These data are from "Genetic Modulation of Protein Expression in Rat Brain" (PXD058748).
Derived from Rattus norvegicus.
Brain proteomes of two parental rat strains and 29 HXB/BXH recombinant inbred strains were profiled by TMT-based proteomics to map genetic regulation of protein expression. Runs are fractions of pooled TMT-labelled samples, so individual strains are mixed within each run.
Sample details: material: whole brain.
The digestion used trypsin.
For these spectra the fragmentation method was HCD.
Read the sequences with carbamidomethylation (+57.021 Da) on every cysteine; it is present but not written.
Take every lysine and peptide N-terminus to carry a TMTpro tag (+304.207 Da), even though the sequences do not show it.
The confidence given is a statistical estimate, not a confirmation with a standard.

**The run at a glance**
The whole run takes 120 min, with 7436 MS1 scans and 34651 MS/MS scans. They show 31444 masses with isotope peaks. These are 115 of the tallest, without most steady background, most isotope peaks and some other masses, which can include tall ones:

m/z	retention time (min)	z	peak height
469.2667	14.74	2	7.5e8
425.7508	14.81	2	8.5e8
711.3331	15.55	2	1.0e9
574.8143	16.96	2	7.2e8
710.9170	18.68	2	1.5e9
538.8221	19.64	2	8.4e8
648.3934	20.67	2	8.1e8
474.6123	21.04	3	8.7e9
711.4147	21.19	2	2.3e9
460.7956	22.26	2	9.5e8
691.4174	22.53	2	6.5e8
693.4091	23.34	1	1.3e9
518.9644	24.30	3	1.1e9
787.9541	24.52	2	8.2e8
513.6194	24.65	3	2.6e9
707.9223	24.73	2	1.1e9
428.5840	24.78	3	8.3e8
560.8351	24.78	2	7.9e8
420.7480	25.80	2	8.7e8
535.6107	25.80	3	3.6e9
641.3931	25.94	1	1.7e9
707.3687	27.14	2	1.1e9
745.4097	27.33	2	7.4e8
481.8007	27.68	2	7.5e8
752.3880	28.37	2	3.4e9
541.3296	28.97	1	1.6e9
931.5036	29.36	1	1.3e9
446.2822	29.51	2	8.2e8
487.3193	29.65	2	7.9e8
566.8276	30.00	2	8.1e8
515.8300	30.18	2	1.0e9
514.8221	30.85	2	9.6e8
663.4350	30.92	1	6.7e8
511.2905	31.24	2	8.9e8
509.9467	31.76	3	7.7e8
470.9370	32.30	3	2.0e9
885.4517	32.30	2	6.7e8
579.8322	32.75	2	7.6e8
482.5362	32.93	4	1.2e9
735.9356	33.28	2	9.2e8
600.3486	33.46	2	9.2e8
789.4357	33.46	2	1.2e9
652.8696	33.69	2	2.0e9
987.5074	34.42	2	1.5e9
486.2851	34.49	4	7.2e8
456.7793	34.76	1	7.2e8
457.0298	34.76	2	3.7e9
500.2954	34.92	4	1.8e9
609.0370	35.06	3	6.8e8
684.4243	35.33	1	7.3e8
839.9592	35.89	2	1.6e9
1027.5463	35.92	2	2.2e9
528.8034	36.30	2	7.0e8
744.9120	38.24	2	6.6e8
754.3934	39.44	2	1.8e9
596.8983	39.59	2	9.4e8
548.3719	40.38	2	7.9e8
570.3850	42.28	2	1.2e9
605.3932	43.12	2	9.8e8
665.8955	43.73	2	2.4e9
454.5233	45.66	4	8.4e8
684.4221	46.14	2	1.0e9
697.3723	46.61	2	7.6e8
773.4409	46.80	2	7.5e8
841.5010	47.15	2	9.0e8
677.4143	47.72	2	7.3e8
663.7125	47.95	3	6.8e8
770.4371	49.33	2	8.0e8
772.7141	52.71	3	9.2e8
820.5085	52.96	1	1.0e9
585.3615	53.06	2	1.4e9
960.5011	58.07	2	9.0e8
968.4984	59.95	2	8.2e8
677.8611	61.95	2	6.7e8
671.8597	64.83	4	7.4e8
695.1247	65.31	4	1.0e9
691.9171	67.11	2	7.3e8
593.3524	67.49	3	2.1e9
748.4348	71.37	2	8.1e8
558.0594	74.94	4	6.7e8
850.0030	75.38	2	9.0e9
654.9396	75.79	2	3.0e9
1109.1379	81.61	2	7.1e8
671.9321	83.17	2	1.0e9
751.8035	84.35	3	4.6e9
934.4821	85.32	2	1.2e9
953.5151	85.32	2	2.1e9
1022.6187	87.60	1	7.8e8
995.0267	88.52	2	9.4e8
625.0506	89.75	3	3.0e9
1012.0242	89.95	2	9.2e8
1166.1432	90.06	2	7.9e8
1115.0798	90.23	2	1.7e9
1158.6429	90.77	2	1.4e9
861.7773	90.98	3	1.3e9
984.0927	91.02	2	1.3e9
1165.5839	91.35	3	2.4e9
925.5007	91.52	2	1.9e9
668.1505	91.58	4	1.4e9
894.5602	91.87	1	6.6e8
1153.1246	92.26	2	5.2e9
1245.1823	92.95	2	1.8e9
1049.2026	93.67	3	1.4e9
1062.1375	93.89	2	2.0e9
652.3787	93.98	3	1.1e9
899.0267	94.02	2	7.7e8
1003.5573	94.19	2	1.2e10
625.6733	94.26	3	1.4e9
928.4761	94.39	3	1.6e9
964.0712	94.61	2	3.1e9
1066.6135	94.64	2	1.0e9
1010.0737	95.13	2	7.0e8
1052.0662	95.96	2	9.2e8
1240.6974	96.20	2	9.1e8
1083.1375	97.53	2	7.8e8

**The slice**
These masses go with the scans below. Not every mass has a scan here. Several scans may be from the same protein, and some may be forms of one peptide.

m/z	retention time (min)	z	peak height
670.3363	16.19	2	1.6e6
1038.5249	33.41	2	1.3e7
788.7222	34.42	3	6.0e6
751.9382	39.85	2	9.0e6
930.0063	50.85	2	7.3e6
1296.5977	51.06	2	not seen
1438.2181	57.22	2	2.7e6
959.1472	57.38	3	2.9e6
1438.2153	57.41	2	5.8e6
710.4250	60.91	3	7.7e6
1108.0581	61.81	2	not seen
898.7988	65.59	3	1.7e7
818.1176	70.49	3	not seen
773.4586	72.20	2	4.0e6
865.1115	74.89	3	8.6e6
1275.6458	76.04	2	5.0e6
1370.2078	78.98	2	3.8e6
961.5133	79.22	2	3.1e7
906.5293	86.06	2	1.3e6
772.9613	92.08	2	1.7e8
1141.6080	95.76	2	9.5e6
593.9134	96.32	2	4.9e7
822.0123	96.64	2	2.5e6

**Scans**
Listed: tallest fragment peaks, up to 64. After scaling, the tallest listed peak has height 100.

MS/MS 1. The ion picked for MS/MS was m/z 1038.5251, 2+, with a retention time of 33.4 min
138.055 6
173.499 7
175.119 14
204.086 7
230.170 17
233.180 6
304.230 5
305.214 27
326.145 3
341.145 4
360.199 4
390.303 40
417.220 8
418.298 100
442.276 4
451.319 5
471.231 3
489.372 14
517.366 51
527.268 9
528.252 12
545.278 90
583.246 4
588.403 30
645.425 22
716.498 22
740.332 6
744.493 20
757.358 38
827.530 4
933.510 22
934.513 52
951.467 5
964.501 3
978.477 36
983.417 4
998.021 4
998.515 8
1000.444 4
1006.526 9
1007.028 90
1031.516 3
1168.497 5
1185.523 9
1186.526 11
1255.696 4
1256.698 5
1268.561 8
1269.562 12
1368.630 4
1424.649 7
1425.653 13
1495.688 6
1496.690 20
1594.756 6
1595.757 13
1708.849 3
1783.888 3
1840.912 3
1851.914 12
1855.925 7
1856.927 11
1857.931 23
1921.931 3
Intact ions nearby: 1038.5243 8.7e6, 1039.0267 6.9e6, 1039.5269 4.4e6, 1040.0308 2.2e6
Fragment assignments: 175.119 y1, 305.214 intact tag, 341.145 internal-NEP, 360.199 y3, 390.303 a1, 417.220 y4, 418.298 b1, 489.372 a2, 517.366 b2, 528.252 y5-NH3, 545.278 y5, 583.246 internal-PDQGGQ, 588.403 b3, 645.425 b4, 716.498 a5, 740.332 y7-NH3, 744.493 b5, 757.358 y7, 827.530 b6-CH4SO, 983.417 y9-NH3, 1000.444 y9, 1006.526 parent-CH4SO^2, 1168.497 y11-NH3, 1185.523 y11, 1186.526 y11 isotope, 1255.696 b10-CH4SO, 1256.698 b10-CH4SO isotope, 1268.561 y12-CH4SO, 1269.562 y12-CH4SO isotope, 1424.649 y14-CH4SO, 1495.688 y15-CH4SO, 1594.756 y16-CH4SO
Candidate peptides:
1) LVAGVM[Oxidation]GQNEPDQGGQR [almost certain, 99%]

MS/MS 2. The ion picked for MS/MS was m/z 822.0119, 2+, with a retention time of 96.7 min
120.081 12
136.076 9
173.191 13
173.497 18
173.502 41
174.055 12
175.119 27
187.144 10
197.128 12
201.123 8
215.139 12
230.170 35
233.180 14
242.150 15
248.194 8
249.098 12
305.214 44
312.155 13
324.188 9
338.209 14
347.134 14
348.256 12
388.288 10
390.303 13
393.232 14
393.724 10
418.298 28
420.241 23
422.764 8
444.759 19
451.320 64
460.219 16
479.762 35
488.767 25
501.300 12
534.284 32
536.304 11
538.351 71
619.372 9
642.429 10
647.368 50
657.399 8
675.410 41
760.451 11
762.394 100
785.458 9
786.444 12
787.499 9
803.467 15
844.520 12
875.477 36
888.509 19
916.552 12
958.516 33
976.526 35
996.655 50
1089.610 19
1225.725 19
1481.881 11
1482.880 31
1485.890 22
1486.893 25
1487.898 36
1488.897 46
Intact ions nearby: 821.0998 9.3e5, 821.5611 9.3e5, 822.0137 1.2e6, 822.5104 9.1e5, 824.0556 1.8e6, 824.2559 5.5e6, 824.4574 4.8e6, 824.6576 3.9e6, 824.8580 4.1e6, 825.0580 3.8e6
Fragment assignments: 175.119 y1, 305.214 intact tag, 390.303 a1, 418.298 b1, 619.372 a3, 642.429 y6, 647.368 b3, 760.451 b4, 888.509 b5, 996.655 y9, 1225.725 y11
Candidate peptides:
1) LNDIQLALVIAR [almost certain, 99%]

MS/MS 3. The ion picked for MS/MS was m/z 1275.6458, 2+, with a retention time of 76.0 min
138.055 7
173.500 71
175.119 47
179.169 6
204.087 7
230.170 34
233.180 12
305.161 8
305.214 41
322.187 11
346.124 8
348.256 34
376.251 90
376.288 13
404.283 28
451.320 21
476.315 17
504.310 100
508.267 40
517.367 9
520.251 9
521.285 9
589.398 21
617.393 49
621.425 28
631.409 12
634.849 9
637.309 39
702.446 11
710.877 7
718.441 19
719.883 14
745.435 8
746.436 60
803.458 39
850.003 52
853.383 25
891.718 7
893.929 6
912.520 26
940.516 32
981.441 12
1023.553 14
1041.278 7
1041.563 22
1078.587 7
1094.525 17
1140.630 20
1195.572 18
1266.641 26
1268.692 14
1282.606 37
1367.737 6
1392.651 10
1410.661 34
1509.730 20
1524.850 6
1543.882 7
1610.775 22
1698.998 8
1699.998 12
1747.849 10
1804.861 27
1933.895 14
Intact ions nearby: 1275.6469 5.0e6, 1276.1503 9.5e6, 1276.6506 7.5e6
Fragment assignments: 175.119 y1, 305.161 y2-NH3, 305.214 intact tag, 322.187 y2, 346.124 internal-SEE, 348.256 a1, 376.251 b1, 476.315 a2, 504.310 b2, 508.267 y3, 589.398 a3, 617.393 b3, 634.849 b9^2, 637.309 y4, 718.441 a4, 719.883 b11-H2O^2, 746.436 b4, 803.458 b5, 853.383 y6, 893.929 y15-H2O^2, 912.520 a6, 940.516 b6, 981.441 y7, 1023.553 b7-H2O, 1041.563 b7, 1094.525 y8, 1140.630 b8, 1195.572 y9, 1266.641 parent-H2O^2, 1268.692 b9, 1282.606 y10, 1392.651 y11-H2O, 1410.661 y11, 1509.730 y12, 1610.775 y13, 1747.849 y14, 1804.861 y15, 1933.895 y16
Candidate peptides:
1) AQLEGHTVQSTLQSEEWFR [almost certain, 99%]

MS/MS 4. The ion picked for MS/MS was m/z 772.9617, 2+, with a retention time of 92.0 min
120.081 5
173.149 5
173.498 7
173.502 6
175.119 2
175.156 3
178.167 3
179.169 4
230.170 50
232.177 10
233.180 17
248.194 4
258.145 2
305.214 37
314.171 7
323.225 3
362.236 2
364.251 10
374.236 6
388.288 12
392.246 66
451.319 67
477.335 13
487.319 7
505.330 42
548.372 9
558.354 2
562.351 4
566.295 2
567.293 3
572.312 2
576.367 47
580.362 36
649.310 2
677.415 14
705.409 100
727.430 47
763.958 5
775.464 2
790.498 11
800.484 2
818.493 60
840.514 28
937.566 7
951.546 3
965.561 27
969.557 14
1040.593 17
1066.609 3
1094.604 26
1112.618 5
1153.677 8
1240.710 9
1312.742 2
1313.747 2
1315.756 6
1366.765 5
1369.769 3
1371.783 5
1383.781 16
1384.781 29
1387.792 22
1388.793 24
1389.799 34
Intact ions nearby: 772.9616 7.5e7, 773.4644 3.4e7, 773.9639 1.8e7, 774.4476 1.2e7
Fragment assignments: 120.081 imm. F, 305.214 intact tag, 314.171 internal-LAE, 364.251 a1, 392.246 b1, 451.319 y1, 477.335 a2, 487.319 b2-H2O, 505.330 b2, 548.372 a3, 558.354 b3-H2O, 562.351 y2-H2O, 576.367 b3, 580.362 y2, 677.415 a4, 705.409 b4, 727.430 y3, 763.958 parent-H2O^2, 790.498 a5, 800.484 b5-H2O, 818.493 b5, 840.514 y4, 937.566 a6, 951.546 y5-H2O, 965.561 b6, 969.557 y5, 1040.593 y6, 1066.609 a7, 1094.604 b7, 1153.677 y7
Candidate peptides:
1) SLAELFEK [almost certain, 99%]

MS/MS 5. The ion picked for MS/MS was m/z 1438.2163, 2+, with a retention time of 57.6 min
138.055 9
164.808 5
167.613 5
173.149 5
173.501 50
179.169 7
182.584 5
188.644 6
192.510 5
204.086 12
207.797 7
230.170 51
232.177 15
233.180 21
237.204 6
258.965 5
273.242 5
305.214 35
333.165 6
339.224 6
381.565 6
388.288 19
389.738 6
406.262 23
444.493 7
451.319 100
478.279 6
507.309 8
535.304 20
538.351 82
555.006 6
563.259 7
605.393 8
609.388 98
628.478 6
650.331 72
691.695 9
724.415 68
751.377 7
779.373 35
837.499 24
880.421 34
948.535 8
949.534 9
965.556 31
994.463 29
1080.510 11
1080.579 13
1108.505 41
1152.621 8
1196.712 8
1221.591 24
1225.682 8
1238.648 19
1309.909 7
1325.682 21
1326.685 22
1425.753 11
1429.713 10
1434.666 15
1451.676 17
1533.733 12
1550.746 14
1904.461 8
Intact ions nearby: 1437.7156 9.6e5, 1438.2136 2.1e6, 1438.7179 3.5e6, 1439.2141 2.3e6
Fragment assignments: 305.214 intact tag, 406.262 b1, 451.319 y1, 507.309 a2, 535.304 b2, 538.351 y2, 609.388 y3, 650.331 b3, 724.415 y4, 751.377 a4, 779.373 b4, 837.499 y5, 880.421 b5, 948.535 y6-NH3, 949.534 y6-NH3 isotope, 965.556 y6, 994.463 b6, 1080.510 a7, 1080.579 y7, 1108.505 b7, 1221.591 b8, 1238.648 y9, 1325.682 y10, 1326.685 y10 isotope, 1429.713 parent-NH3^2, 1434.666 b10-NH3, 1451.676 b10, 1533.733 b11-NH3, 1550.746 b11
Candidate peptides:
1) TEDETNNLTEVSSADQLDASK [almost certain, 99%]

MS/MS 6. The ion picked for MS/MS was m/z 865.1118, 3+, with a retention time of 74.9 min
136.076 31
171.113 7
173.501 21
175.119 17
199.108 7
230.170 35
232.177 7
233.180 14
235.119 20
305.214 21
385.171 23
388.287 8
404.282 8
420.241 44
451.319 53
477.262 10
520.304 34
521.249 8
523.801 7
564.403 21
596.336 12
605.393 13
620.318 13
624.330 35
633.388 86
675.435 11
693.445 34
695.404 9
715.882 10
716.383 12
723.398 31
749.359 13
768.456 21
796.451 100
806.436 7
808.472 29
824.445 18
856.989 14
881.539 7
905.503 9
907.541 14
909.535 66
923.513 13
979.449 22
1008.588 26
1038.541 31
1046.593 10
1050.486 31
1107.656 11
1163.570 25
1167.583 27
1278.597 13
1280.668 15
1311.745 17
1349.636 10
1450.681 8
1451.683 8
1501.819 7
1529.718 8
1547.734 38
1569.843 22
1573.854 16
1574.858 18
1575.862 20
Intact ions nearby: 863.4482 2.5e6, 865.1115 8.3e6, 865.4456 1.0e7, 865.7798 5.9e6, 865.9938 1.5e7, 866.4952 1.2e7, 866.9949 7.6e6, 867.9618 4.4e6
Fragment assignments: 136.076 imm. Y, 171.113 internal-PT-CO, 175.119 y1, 199.108 internal-PT, 235.119 internal-HP, 305.214 intact tag, 385.171 internal-PTAD, 520.304 b2, 521.249 y4, 523.801 b6^2, 605.393 a3, 620.318 y5, 633.388 b3, 715.882 b10^2, 716.383 b10^2 isotope, 749.359 y6, 768.456 a4, 796.451 b4, 881.539 a5, 909.535 b5, 979.449 y8, 1046.593 b6, 1050.486 y9, 1163.570 y10, 1278.597 y11, 1349.636 y12, 1450.681 y13, 1451.683 y13 isotope, 1529.718 y14-H2O, 1547.734 y14
Candidate peptides:
1) TNLYIHPTADLATEEVSQMR [almost certain, 99%]

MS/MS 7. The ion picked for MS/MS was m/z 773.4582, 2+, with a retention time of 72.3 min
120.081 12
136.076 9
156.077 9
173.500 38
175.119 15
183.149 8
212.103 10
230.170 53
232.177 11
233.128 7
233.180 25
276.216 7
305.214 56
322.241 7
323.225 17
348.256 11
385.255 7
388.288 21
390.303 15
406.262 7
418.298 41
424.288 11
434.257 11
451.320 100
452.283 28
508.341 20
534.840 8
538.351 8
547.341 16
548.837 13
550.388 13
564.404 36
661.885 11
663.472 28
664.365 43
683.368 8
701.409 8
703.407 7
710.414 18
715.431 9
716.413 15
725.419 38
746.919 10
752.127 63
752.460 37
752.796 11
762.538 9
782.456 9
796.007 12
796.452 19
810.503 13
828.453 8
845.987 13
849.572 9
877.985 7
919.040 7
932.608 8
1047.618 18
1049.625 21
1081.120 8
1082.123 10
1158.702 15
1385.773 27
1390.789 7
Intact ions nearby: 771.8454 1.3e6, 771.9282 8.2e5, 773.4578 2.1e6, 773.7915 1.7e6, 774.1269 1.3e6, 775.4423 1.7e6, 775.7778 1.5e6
Fragment assignments: 120.081 imm. F, 305.214 intact tag, 424.288 a1, 451.320 y1, 452.283 b1, 508.341 y2, 683.368 b4, 796.452 b5
Candidate peptides:
1) FSGSLLEGK [almost certain, 99%]

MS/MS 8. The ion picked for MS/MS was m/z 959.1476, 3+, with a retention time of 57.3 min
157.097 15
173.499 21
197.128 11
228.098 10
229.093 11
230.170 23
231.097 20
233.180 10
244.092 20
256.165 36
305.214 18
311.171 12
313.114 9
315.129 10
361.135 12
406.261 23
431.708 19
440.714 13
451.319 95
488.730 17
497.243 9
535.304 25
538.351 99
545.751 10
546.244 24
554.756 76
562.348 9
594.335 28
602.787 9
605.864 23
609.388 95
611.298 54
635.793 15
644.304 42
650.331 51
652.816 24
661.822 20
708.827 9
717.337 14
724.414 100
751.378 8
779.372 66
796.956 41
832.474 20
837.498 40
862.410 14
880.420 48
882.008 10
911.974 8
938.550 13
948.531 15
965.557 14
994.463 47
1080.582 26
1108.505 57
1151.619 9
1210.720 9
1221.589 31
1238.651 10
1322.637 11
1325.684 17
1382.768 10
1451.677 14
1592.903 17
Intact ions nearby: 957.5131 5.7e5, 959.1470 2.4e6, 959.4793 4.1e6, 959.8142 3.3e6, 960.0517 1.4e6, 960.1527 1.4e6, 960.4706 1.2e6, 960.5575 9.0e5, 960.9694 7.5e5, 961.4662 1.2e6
The same neutral mass as scan 5, in a different charge state and at about the same time. Recurring here: scan 5's y2, y3, y4, y5, y6, y7, y9 and y10.
Fragment assignments: 229.093 internal-NN, 231.097 internal-ET, 244.092 internal-DQ, 305.214 intact tag, 315.129 internal-ADQ, 361.135 internal-SSAD, 406.261 b1, 451.319 y1, 535.304 b2, 538.351 y2, 609.388 y3, 650.331 b3, 724.414 y4, 751.378 a4, 779.372 b4, 837.498 y5, 862.410 b5-H2O, 880.420 b5, 948.531 y6-NH3, 965.557 y6, 994.463 b6, 1080.582 y7, 1108.505 b7, 1151.619 y8, 1221.589 b8, 1238.651 y9, 1322.637 b9, 1325.684 y10, 1451.677 b10
Candidate peptides:
1) TEDETNNLTEVSSADQLDASK [almost certain, 99%]

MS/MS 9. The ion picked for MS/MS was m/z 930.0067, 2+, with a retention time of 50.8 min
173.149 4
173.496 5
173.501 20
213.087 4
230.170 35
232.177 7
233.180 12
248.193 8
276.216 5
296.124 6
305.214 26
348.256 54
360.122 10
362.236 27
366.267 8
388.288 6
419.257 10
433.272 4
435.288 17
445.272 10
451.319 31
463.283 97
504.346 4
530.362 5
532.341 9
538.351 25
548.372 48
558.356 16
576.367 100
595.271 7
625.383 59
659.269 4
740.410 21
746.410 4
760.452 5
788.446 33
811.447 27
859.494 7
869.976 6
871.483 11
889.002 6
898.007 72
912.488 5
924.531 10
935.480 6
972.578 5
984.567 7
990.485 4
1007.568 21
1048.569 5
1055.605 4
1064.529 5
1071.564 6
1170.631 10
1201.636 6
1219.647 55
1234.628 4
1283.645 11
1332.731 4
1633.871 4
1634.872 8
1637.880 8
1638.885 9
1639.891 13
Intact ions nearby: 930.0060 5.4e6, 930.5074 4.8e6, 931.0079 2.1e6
Fragment assignments: 213.087 internal-PD, 305.214 intact tag, 360.122 internal-PDM[Oxidation], 362.236 b1, 435.288 a2, 445.272 b2-H2O, 451.319 y1, 463.283 b2, 538.351 y2, 548.372 a3, 558.356 b3-H2O, 576.367 b3, 625.383 y3, 659.269 internal-PDM[Oxidation]IAD, 740.410 y4, 760.452 a5, 788.446 b5, 811.447 y5, 871.483 b6-CH4SO, 898.007 parent-CH4SO^2, 924.531 y6, 935.480 b6, 984.567 b7-CH4SO, 1007.568 y7-CH4SO, 1048.569 b7, 1055.605 b8-CH4SO, 1071.564 y7, 1170.631 b9-CH4SO, 1219.647 y9-CH4SO, 1234.628 b9, 1283.645 y9, 1332.731 y10-CH4SO
Candidate peptides:
1) GTIPDM[Oxidation]IADSSK [almost certain, 99%]

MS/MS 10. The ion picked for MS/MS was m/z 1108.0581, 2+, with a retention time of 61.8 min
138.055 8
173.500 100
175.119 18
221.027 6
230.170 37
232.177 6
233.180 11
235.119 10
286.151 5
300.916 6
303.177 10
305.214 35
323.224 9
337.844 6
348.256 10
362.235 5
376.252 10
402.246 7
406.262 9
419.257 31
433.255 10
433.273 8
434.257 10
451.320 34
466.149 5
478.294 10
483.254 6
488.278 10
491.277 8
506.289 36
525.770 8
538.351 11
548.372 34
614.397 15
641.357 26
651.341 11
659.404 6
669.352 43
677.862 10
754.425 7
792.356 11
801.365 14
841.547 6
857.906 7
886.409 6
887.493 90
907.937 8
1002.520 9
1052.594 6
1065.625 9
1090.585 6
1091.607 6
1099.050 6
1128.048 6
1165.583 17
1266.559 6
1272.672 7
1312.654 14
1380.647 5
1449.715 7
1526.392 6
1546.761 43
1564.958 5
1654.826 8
Fragment assignments: 175.119 y1, 235.119 internal-PH, 286.151 y3-NH3, 303.177 y3, 305.214 intact tag, 402.246 y4, 419.257 b1, 478.294 a2, 488.278 b2-H2O, 506.289 b2, 614.397 y6, 641.357 a3, 651.341 b3-H2O, 669.352 b3, 792.356 b11-H2O^2, 801.365 b11^2, 857.906 b12^2, 887.493 y9, 1002.520 y10, 1099.050 parent-H2O^2, 1165.583 y11, 1312.654 y12, 1449.715 y13, 1546.761 y14
Candidate peptides:
1) NSYPHFYDGSEIVVAGR [almost certain, 99%]

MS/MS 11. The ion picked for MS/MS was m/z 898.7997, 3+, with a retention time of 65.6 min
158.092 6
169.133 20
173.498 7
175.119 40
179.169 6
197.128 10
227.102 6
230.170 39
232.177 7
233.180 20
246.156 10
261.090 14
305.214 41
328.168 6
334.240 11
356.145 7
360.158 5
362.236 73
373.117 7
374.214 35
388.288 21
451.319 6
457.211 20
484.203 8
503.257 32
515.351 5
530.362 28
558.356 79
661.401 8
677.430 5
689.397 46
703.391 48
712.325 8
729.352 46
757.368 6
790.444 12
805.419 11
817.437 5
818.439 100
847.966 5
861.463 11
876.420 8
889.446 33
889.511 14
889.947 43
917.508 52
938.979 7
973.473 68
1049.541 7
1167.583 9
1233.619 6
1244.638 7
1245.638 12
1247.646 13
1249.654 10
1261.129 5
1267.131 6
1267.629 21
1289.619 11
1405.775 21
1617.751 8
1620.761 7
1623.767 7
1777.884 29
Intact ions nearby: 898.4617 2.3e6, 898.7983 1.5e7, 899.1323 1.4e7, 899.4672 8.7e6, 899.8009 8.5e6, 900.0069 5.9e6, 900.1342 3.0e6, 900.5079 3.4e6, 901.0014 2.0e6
Fragment assignments: 158.092 y1-NH3, 169.133 internal-PV-CO, 175.119 y1, 197.128 internal-PV, 227.102 internal-PE, 246.156 y2, 261.090 internal-ME, 305.214 intact tag, 328.168 internal-PVM, 334.240 a1, 356.145 internal-PEE, 360.158 internal-VME, 362.236 b1, 373.117 internal-PCD, 374.214 y3, 457.211 internal-PVME, 484.203 internal-PEEQ, 503.257 y4, 530.362 a3, 558.356 b3, 661.401 a4, 677.430 internal-KPF, 689.397 b4, 703.391 y9^2, 712.325 y6-NH3, 729.352 y6, 790.444 a5, 805.419 internal-PCDK, 818.439 b5, 861.463 b10^2, 876.420 y7, 889.446 y12^2, 889.511 a6, 889.947 y12^2 isotope, 917.508 b6, 938.979 y13^2, 973.473 y8, 1049.541 internal-PCDKPF, 1289.619 b9, 1405.775 y9, 1777.884 y12
Candidate peptides:
1) GPVMEVPCDKPFPEEQAR [almost certain, 99%]

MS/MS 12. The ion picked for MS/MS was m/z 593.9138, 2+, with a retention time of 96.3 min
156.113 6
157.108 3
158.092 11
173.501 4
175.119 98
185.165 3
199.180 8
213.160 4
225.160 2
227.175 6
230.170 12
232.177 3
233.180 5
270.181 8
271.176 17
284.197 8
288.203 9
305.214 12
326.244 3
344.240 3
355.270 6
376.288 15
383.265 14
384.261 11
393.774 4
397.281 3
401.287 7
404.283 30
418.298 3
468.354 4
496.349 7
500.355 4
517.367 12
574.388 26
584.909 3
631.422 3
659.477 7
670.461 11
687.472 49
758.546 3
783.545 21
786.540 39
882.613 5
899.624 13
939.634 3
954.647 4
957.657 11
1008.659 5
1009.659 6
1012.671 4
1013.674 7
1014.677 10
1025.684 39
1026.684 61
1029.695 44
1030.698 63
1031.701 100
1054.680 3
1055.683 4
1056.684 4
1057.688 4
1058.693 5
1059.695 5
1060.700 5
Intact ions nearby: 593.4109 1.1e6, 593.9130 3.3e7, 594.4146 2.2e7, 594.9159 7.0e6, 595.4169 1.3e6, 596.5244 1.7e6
Fragment assignments: 157.108 y1-H2O, 158.092 y1-NH3, 175.119 y1, 185.165 internal-LV-CO, 199.180 internal-LL-CO, 213.160 internal-LV, 227.175 internal-LL, 270.181 internal-GLV, 271.176 y2-NH3, 284.197 internal-LGL, 288.203 y2, 305.214 intact tag, 326.244 internal-LVL, 376.288 a1, 383.265 internal-LGLV, 384.261 y3-NH3, 401.287 y3, 404.283 b1, 500.355 y4, 517.367 b2, 574.388 b3, 584.909 parent-H2O^2, 659.477 a4, 670.461 y6, 687.472 b4, 758.546 a5, 783.545 y7, 786.540 b5, 899.624 b6
Candidate peptides:
1) VLGLVLLR [almost certain, 99%]

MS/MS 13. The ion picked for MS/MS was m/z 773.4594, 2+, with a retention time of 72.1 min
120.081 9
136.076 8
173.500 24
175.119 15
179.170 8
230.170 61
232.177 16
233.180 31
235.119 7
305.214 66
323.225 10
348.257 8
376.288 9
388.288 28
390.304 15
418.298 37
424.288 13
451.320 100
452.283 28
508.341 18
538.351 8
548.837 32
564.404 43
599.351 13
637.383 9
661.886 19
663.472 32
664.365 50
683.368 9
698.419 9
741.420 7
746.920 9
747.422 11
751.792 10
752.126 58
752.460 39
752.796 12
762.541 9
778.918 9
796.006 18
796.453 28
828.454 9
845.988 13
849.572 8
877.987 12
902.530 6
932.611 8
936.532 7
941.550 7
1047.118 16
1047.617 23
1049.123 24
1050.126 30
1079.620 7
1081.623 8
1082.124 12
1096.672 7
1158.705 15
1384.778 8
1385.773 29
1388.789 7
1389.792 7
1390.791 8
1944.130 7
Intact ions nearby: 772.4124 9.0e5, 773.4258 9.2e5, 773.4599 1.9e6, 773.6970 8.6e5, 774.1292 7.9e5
Same precursor as scan 7 and at about the same time. Recurring here: that scan's b1, b4, b5, y1 and y2.
Fragment assignments: 120.081 imm. F, 305.214 intact tag, 424.288 a1, 451.320 y1, 452.283 b1, 508.341 y2, 637.383 y3, 683.368 b4, 796.453 b5
Candidate peptides:
1) FSGSLLEGK [almost certain, 99%]

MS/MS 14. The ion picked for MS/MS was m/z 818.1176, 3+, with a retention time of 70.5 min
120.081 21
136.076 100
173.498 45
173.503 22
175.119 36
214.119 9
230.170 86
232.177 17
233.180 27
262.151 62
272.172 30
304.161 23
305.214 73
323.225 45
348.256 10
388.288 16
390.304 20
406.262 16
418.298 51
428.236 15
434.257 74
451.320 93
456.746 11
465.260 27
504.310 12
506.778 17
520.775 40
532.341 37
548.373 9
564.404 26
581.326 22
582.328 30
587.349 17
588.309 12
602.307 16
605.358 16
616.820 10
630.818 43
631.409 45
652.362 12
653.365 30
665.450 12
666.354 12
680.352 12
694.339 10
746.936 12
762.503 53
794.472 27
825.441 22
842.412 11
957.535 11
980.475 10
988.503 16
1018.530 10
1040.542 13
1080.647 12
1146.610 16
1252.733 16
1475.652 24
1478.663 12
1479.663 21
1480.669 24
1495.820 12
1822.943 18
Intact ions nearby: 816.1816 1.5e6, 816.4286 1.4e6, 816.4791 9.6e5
Fragment assignments: 136.076 imm. Y, 175.119 y1, 272.172 y2, 305.214 intact tag, 390.304 a1, 418.298 b1, 532.341 b2, 631.409 b3, 794.472 b4, 957.535 b5, 1080.647 y7, 1252.733 y9, 1495.820 y11
Candidate peptides:
1) INVYYNEATGGKYVPR [almost certain, 99%]

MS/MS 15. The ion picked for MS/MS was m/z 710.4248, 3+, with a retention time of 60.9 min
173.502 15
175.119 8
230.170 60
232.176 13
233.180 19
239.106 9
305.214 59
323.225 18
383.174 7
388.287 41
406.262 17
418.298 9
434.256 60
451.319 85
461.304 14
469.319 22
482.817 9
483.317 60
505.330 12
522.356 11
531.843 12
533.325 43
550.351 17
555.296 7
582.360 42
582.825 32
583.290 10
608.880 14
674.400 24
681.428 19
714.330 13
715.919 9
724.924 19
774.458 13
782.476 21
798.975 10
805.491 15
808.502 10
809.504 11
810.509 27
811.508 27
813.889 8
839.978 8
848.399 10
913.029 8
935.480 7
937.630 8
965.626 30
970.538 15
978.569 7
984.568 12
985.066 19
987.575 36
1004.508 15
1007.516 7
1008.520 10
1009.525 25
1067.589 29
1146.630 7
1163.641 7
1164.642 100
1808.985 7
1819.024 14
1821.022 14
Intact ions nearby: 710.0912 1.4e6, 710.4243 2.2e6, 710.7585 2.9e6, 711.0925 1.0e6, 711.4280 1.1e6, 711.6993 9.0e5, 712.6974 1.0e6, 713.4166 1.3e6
Fragment assignments: 305.214 intact tag, 383.174 internal-PPGM, 406.262 a1, 434.256 b1, 451.319 y1, 483.317 b3^2, 505.330 a2, 531.843 b4^2, 533.325 b2, 582.360 y2, 582.825 y8^2, 583.290 internal-PPGMTV, 608.880 b6^2, 674.400 b7^2, 681.428 y3, 715.919 b8-H2O^2, 724.924 b8^2, 774.458 b9^2, 782.476 y4, 798.975 y9^2, 839.978 b10^2, 937.630 a3, 965.626 b3, 970.538 y6, 1067.589 y7, 1146.630 y8-H2O, 1164.642 y8
Candidate peptides:
1) EVKPPGMTVMK [almost certain, 99%]

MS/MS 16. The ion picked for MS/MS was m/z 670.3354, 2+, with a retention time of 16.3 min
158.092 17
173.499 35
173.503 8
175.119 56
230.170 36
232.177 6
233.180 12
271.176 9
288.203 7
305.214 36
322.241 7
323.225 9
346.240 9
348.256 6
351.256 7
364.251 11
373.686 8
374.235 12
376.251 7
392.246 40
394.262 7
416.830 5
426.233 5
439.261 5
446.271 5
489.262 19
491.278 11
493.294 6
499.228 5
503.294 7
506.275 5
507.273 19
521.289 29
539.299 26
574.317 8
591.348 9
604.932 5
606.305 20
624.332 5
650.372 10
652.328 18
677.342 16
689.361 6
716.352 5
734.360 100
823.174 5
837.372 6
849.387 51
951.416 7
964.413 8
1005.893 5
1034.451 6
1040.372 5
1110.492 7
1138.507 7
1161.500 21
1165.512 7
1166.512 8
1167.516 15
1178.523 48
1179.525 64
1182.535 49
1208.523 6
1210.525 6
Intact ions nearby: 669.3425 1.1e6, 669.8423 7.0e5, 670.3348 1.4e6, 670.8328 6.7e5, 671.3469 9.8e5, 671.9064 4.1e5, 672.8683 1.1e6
Fragment assignments: 158.092 y1-NH3, 175.119 y1, 271.176 y2-NH3, 288.203 y2, 305.214 intact tag, 348.256 a1, 376.251 b1, 446.271 y4, 491.278 b2, 503.294 y5, 606.305 b3, 677.342 b4, 716.352 y7-H2O, 734.360 y7, 837.372 b5, 849.387 y8, 951.416 b7, 964.413 y9, 1034.451 b8-H2O
Candidate peptides:
1) ADDACGGTLR [almost certain, 99%]

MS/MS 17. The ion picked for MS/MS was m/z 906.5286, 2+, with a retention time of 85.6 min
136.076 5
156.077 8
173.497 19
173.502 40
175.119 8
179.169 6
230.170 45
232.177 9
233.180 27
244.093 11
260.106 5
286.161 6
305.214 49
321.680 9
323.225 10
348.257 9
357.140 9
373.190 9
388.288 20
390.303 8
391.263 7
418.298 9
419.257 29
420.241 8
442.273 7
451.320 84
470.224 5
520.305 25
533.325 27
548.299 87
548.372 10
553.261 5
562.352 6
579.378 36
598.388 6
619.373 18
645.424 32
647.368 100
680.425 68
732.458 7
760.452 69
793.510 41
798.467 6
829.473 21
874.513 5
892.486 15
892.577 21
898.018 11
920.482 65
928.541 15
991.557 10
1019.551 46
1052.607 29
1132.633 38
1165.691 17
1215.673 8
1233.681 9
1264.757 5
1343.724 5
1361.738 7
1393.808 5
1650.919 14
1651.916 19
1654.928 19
Fragment assignments: 260.106 internal-CV, 305.214 intact tag, 373.190 internal-VLC, 391.263 a1, 419.257 b1, 451.320 y1, 520.305 a2, 548.299 b2, 562.352 y2-NH3, 579.378 y2, 619.373 a3, 647.368 b3, 680.425 y3, 732.458 a4, 760.452 b4, 793.510 y4, 892.486 a5, 892.577 y5, 898.018 parent-NH3^2, 920.482 b5, 991.557 a6, 1019.551 b6, 1052.607 y6, 1132.633 b7, 1165.691 y7, 1215.673 b8-H2O, 1233.681 b8, 1264.757 y8, 1343.724 b9-H2O, 1361.738 b9, 1393.808 y9
Candidate peptides:
1) NEVLCVLTQK [almost certain, 99%]

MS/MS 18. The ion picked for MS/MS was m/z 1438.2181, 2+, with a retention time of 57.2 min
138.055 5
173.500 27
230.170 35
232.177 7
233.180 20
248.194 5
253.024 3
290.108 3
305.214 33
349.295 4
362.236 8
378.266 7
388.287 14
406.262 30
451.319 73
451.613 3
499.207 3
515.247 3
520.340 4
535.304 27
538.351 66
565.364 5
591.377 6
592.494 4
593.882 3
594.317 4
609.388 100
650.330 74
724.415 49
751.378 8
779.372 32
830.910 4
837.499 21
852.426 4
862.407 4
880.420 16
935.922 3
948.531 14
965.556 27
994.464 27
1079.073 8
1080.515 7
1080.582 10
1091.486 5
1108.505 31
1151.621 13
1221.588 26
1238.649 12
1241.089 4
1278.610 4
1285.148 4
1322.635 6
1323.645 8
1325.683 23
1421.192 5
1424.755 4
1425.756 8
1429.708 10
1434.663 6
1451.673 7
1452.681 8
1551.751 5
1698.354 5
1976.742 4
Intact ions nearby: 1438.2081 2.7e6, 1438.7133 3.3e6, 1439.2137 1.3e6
Same neutral mass as scan 8, at another charge and at about the same time. The peaks in common include that scan's y3, y4, y5, y6, y7, y8, y9 and y10.
Fragment assignments: 305.214 intact tag, 378.266 a1, 406.262 b1, 451.319 y1, 520.340 y2-H2O, 535.304 b2, 538.351 y2, 591.377 y3-H2O, 609.388 y3, 650.330 b3, 724.415 y4, 751.378 a4, 779.372 b4, 837.499 y5, 852.426 a5, 862.407 b5-H2O, 880.420 b5, 948.531 y6-NH3, 965.556 y6, 994.464 b6, 1080.515 a7, 1080.582 y7, 1091.486 b7-NH3, 1108.505 b7, 1151.621 y8, 1221.588 b8, 1238.649 y9, 1322.635 b9, 1323.645 b9 isotope, 1325.683 y10, 1424.755 y11, 1429.708 parent-NH3^2, 1434.663 b10-NH3, 1451.673 b10, 1452.681 b10 isotope
Candidate peptides:
1) TEDETNNLTEVSSADQLDASK [almost certain, 99%]

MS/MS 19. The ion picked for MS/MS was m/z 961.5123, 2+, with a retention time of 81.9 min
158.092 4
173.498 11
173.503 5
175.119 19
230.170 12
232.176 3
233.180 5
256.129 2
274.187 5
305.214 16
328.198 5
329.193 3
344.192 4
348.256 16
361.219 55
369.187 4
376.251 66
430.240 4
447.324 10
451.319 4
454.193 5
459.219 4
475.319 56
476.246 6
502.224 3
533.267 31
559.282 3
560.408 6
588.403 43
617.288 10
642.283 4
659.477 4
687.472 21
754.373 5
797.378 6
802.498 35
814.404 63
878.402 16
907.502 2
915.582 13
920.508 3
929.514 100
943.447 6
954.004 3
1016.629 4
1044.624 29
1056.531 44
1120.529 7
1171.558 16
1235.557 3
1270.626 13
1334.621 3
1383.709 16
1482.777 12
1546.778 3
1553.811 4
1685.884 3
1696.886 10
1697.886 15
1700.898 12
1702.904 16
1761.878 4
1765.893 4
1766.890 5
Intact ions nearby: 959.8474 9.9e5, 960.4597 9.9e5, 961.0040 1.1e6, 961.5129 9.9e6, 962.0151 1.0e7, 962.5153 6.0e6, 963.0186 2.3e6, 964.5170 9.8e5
Fragment assignments: 158.092 y1-NH3, 175.119 y1, 256.129 internal-PGT, 274.187 y2, 305.214 intact tag, 344.192 y3-NH3, 348.256 a1, 361.219 y3, 376.251 b1, 447.324 a2, 459.219 y4-NH3, 475.319 b2, 476.246 y4, 559.282 y5-CH4SO, 560.408 a3, 588.403 b3, 659.477 a4, 687.472 b4, 802.498 b5, 814.404 y8-CH4SO, 878.402 y8, 915.582 b6, 929.514 parent-CH4SO^2, 943.447 y9-CH4SO, 1016.629 a7, 1044.624 b7, 1056.531 y10-CH4SO, 1120.529 y10, 1171.558 y11-CH4SO, 1235.557 y11, 1270.626 y12-CH4SO, 1334.621 y12, 1383.709 y13-CH4SO, 1482.777 y14-CH4SO, 1546.778 y14
Candidate peptides:
1) AVLVDLEPGTM[Oxidation]DSVR [almost certain, 98%]

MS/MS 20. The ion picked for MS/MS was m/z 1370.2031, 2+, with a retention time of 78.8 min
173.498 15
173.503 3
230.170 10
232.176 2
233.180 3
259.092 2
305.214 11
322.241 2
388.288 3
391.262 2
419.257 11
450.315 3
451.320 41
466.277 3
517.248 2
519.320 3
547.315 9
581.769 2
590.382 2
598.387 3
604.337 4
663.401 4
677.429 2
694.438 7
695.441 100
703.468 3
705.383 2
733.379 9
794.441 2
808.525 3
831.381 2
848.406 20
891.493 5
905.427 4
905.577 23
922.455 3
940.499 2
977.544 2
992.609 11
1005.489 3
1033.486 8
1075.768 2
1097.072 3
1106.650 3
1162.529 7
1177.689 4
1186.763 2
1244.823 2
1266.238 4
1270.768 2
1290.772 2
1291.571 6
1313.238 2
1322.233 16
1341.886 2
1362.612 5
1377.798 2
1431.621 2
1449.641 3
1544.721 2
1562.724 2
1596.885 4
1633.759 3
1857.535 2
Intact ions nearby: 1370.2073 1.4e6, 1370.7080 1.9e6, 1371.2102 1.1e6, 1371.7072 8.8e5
Fragment assignments: 259.092 internal-EE, 305.214 intact tag, 391.262 a1, 419.257 b1, 451.320 y1, 519.320 a2, 547.315 b2, 598.387 y2, 604.337 b3, 677.429 y3-H2O, 695.441 y3, 705.383 a4, 733.379 b4, 808.525 y4, 831.381 b5-NH3, 848.406 b5, 905.427 b6, 905.577 y5, 992.609 y6, 1005.489 a7, 1033.486 b7, 1106.650 y7, 1162.529 b8, 1177.689 y8, 1290.772 y9, 1291.571 b9, 1362.612 b10, 1377.798 y10, 1431.621 b11-H2O, 1449.641 b11, 1544.721 b12-H2O, 1562.724 b12, 1633.759 b13
Candidate peptides:
1) NQGEDGQEEASLANSPLPFK [almost certain, 99%]

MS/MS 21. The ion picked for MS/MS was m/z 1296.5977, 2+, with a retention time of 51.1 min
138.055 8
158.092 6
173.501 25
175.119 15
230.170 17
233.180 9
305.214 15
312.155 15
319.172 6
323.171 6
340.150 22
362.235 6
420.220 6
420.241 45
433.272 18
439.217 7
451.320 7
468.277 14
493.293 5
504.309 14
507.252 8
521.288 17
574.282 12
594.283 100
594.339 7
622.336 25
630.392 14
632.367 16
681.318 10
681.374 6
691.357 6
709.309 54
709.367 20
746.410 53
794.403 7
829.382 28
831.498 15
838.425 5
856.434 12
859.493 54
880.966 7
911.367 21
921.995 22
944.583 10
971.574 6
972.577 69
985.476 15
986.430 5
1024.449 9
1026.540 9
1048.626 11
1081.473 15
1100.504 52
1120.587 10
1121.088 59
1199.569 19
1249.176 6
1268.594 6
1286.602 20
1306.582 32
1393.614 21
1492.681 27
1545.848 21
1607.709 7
Fragment assignments: 158.092 y1-NH3, 175.119 y1, 305.214 intact tag, 319.172 y3, 420.220 y4, 420.241 b1, 493.293 a2, 507.252 y5, 521.288 b2, 594.283 y6, 594.339 a3, 622.336 b3, 681.374 a4, 691.357 b4-H2O, 709.309 y7, 709.367 b4, 838.425 b5-H2O, 856.434 b5, 911.367 y9, 985.476 b6, 1024.449 y10, 1081.473 y11, 1100.504 b7, 1199.569 b8, 1268.594 b9-H2O, 1286.602 b9, 1306.582 y13, 1393.614 y14, 1492.681 y15, 1607.709 y16
Candidate peptides:
1) DTTSFEDVSPQGISDDSSTGSR [almost certain, 99%]

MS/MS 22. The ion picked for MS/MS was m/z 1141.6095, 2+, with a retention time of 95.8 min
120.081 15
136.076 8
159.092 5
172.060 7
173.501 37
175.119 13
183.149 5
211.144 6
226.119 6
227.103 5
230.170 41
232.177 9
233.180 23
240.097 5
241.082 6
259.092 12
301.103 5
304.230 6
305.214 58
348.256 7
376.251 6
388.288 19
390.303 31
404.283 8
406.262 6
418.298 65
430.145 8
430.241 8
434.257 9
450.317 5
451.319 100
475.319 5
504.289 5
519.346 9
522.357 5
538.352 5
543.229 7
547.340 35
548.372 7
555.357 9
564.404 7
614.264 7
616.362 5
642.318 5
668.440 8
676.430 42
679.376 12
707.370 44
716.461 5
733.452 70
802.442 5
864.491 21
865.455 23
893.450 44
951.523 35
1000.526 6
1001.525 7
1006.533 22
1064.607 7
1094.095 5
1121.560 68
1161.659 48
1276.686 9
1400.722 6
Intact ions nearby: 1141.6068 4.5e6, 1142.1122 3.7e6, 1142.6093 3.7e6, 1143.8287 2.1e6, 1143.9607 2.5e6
Fragment assignments: 159.092 imm. W, 183.149 internal-PL-CO, 211.144 internal-PL, 226.119 internal-PQ, 305.214 intact tag, 390.303 a1, 418.298 b1, 451.319 y1, 519.346 a2, 547.340 b2, 676.430 y3, 679.376 a3, 707.370 b3, 733.452 y4, 864.491 y5, 865.455 a4, 893.450 b4, 951.523 y6, 1006.533 b5, 1064.607 y7, 1121.560 b6, 1161.659 y8, 1276.686 y9, 1400.722 b9-H2O
Candidate peptides:
1) LECWIDPLSMGPQK [almost certain, 99%]

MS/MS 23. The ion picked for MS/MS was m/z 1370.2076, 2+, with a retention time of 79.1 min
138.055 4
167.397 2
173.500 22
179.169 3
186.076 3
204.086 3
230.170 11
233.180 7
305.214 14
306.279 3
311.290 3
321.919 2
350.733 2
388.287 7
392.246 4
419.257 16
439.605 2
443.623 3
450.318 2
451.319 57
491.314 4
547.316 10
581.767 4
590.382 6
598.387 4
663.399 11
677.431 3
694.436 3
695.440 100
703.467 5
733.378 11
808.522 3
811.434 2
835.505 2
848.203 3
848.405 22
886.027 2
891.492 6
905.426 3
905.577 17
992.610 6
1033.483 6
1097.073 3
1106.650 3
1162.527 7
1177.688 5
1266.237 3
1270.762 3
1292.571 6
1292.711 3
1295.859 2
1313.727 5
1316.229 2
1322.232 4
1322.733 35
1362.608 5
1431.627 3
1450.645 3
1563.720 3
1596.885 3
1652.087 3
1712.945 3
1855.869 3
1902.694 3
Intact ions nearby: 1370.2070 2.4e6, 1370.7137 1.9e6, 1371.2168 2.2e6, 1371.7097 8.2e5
Same precursor as scan 20 and at about the same time. Recurring here: scan 20's y1, y2, y3, y4, y5, y6, y7 and y8.
Fragment assignments: 305.214 intact tag, 419.257 b1, 451.319 y1, 547.316 b2, 598.387 y2, 677.431 y3-H2O, 695.440 y3, 733.378 b4, 808.522 y4, 848.405 b5, 905.426 b6, 905.577 y5, 992.610 y6, 1033.483 b7, 1106.650 y7, 1162.527 b8, 1177.688 y8, 1362.608 b10, 1431.627 b11-H2O
Candidate peptides:
1) NQGEDGQEEASLANSPLPFK [almost certain, 99%]

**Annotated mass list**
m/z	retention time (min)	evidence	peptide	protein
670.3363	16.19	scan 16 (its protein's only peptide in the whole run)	ADDACGGTLR	Csmd2 (rests on one peptide)
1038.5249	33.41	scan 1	LVAGVM[Oxidation]GQNEPDQGGQR	Hsd17b10
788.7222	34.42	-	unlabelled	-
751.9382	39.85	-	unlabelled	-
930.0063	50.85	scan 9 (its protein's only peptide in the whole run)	GTIPDM[Oxidation]IADSSK	Nae1 (rests on one peptide)
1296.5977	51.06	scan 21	DTTSFEDVSPQGISDDSSTGSR	Ccdc88a
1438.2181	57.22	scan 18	TEDETNNLTEVSSADQLDASK	Wdr44
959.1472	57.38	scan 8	TEDETNNLTEVSSADQLDASK	Wdr44
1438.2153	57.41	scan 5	TEDETNNLTEVSSADQLDASK	Wdr44
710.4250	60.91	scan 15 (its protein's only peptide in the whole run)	EVKPPGMTVMK	Phyh (rests on one peptide)
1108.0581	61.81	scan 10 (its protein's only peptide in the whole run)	NSYPHFYDGSEIVVAGR	Itih3 (rests on one peptide)
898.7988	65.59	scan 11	GPVMEVPCDKPFPEEQAR	Camkk1
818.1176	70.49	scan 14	INVYYNEATGGKYVPR	Tubb4b
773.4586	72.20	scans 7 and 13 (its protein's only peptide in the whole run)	FSGSLLEGK	Productively rearranged V-lambda-1 (A2NB72) (rests on one peptide)
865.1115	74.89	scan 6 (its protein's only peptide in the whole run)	TNLYIHPTADLATEEVSQMR	Dgkh (rests on one peptide)
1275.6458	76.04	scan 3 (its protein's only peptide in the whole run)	AQLEGHTVQSTLQSEEWFR	Nefh (rests on one peptide)
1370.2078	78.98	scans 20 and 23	NQGEDGQEEASLANSPLPFK	Anks1b
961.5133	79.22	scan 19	AVLVDLEPGTM[Oxidation]DSVR	Tubb4b
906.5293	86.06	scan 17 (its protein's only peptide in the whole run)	NEVLCVLTQK	Gsdme (rests on one peptide)
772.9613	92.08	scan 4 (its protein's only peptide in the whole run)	SLAELFEK	Acbd6 (rests on one peptide)
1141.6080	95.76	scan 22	LECWIDPLSMGPQK	Rptor
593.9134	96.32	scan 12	VLGLVLLR	Snrpb (or a close relative)
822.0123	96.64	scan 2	LNDIQLALVIAR	Dmxl1

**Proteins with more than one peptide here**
- Scans 14 and 19: 2 peptides of Tubulin beta-4B chain (Tubb4b, Q6P9T8). These scans cover residues 47-77 of its 445 residues.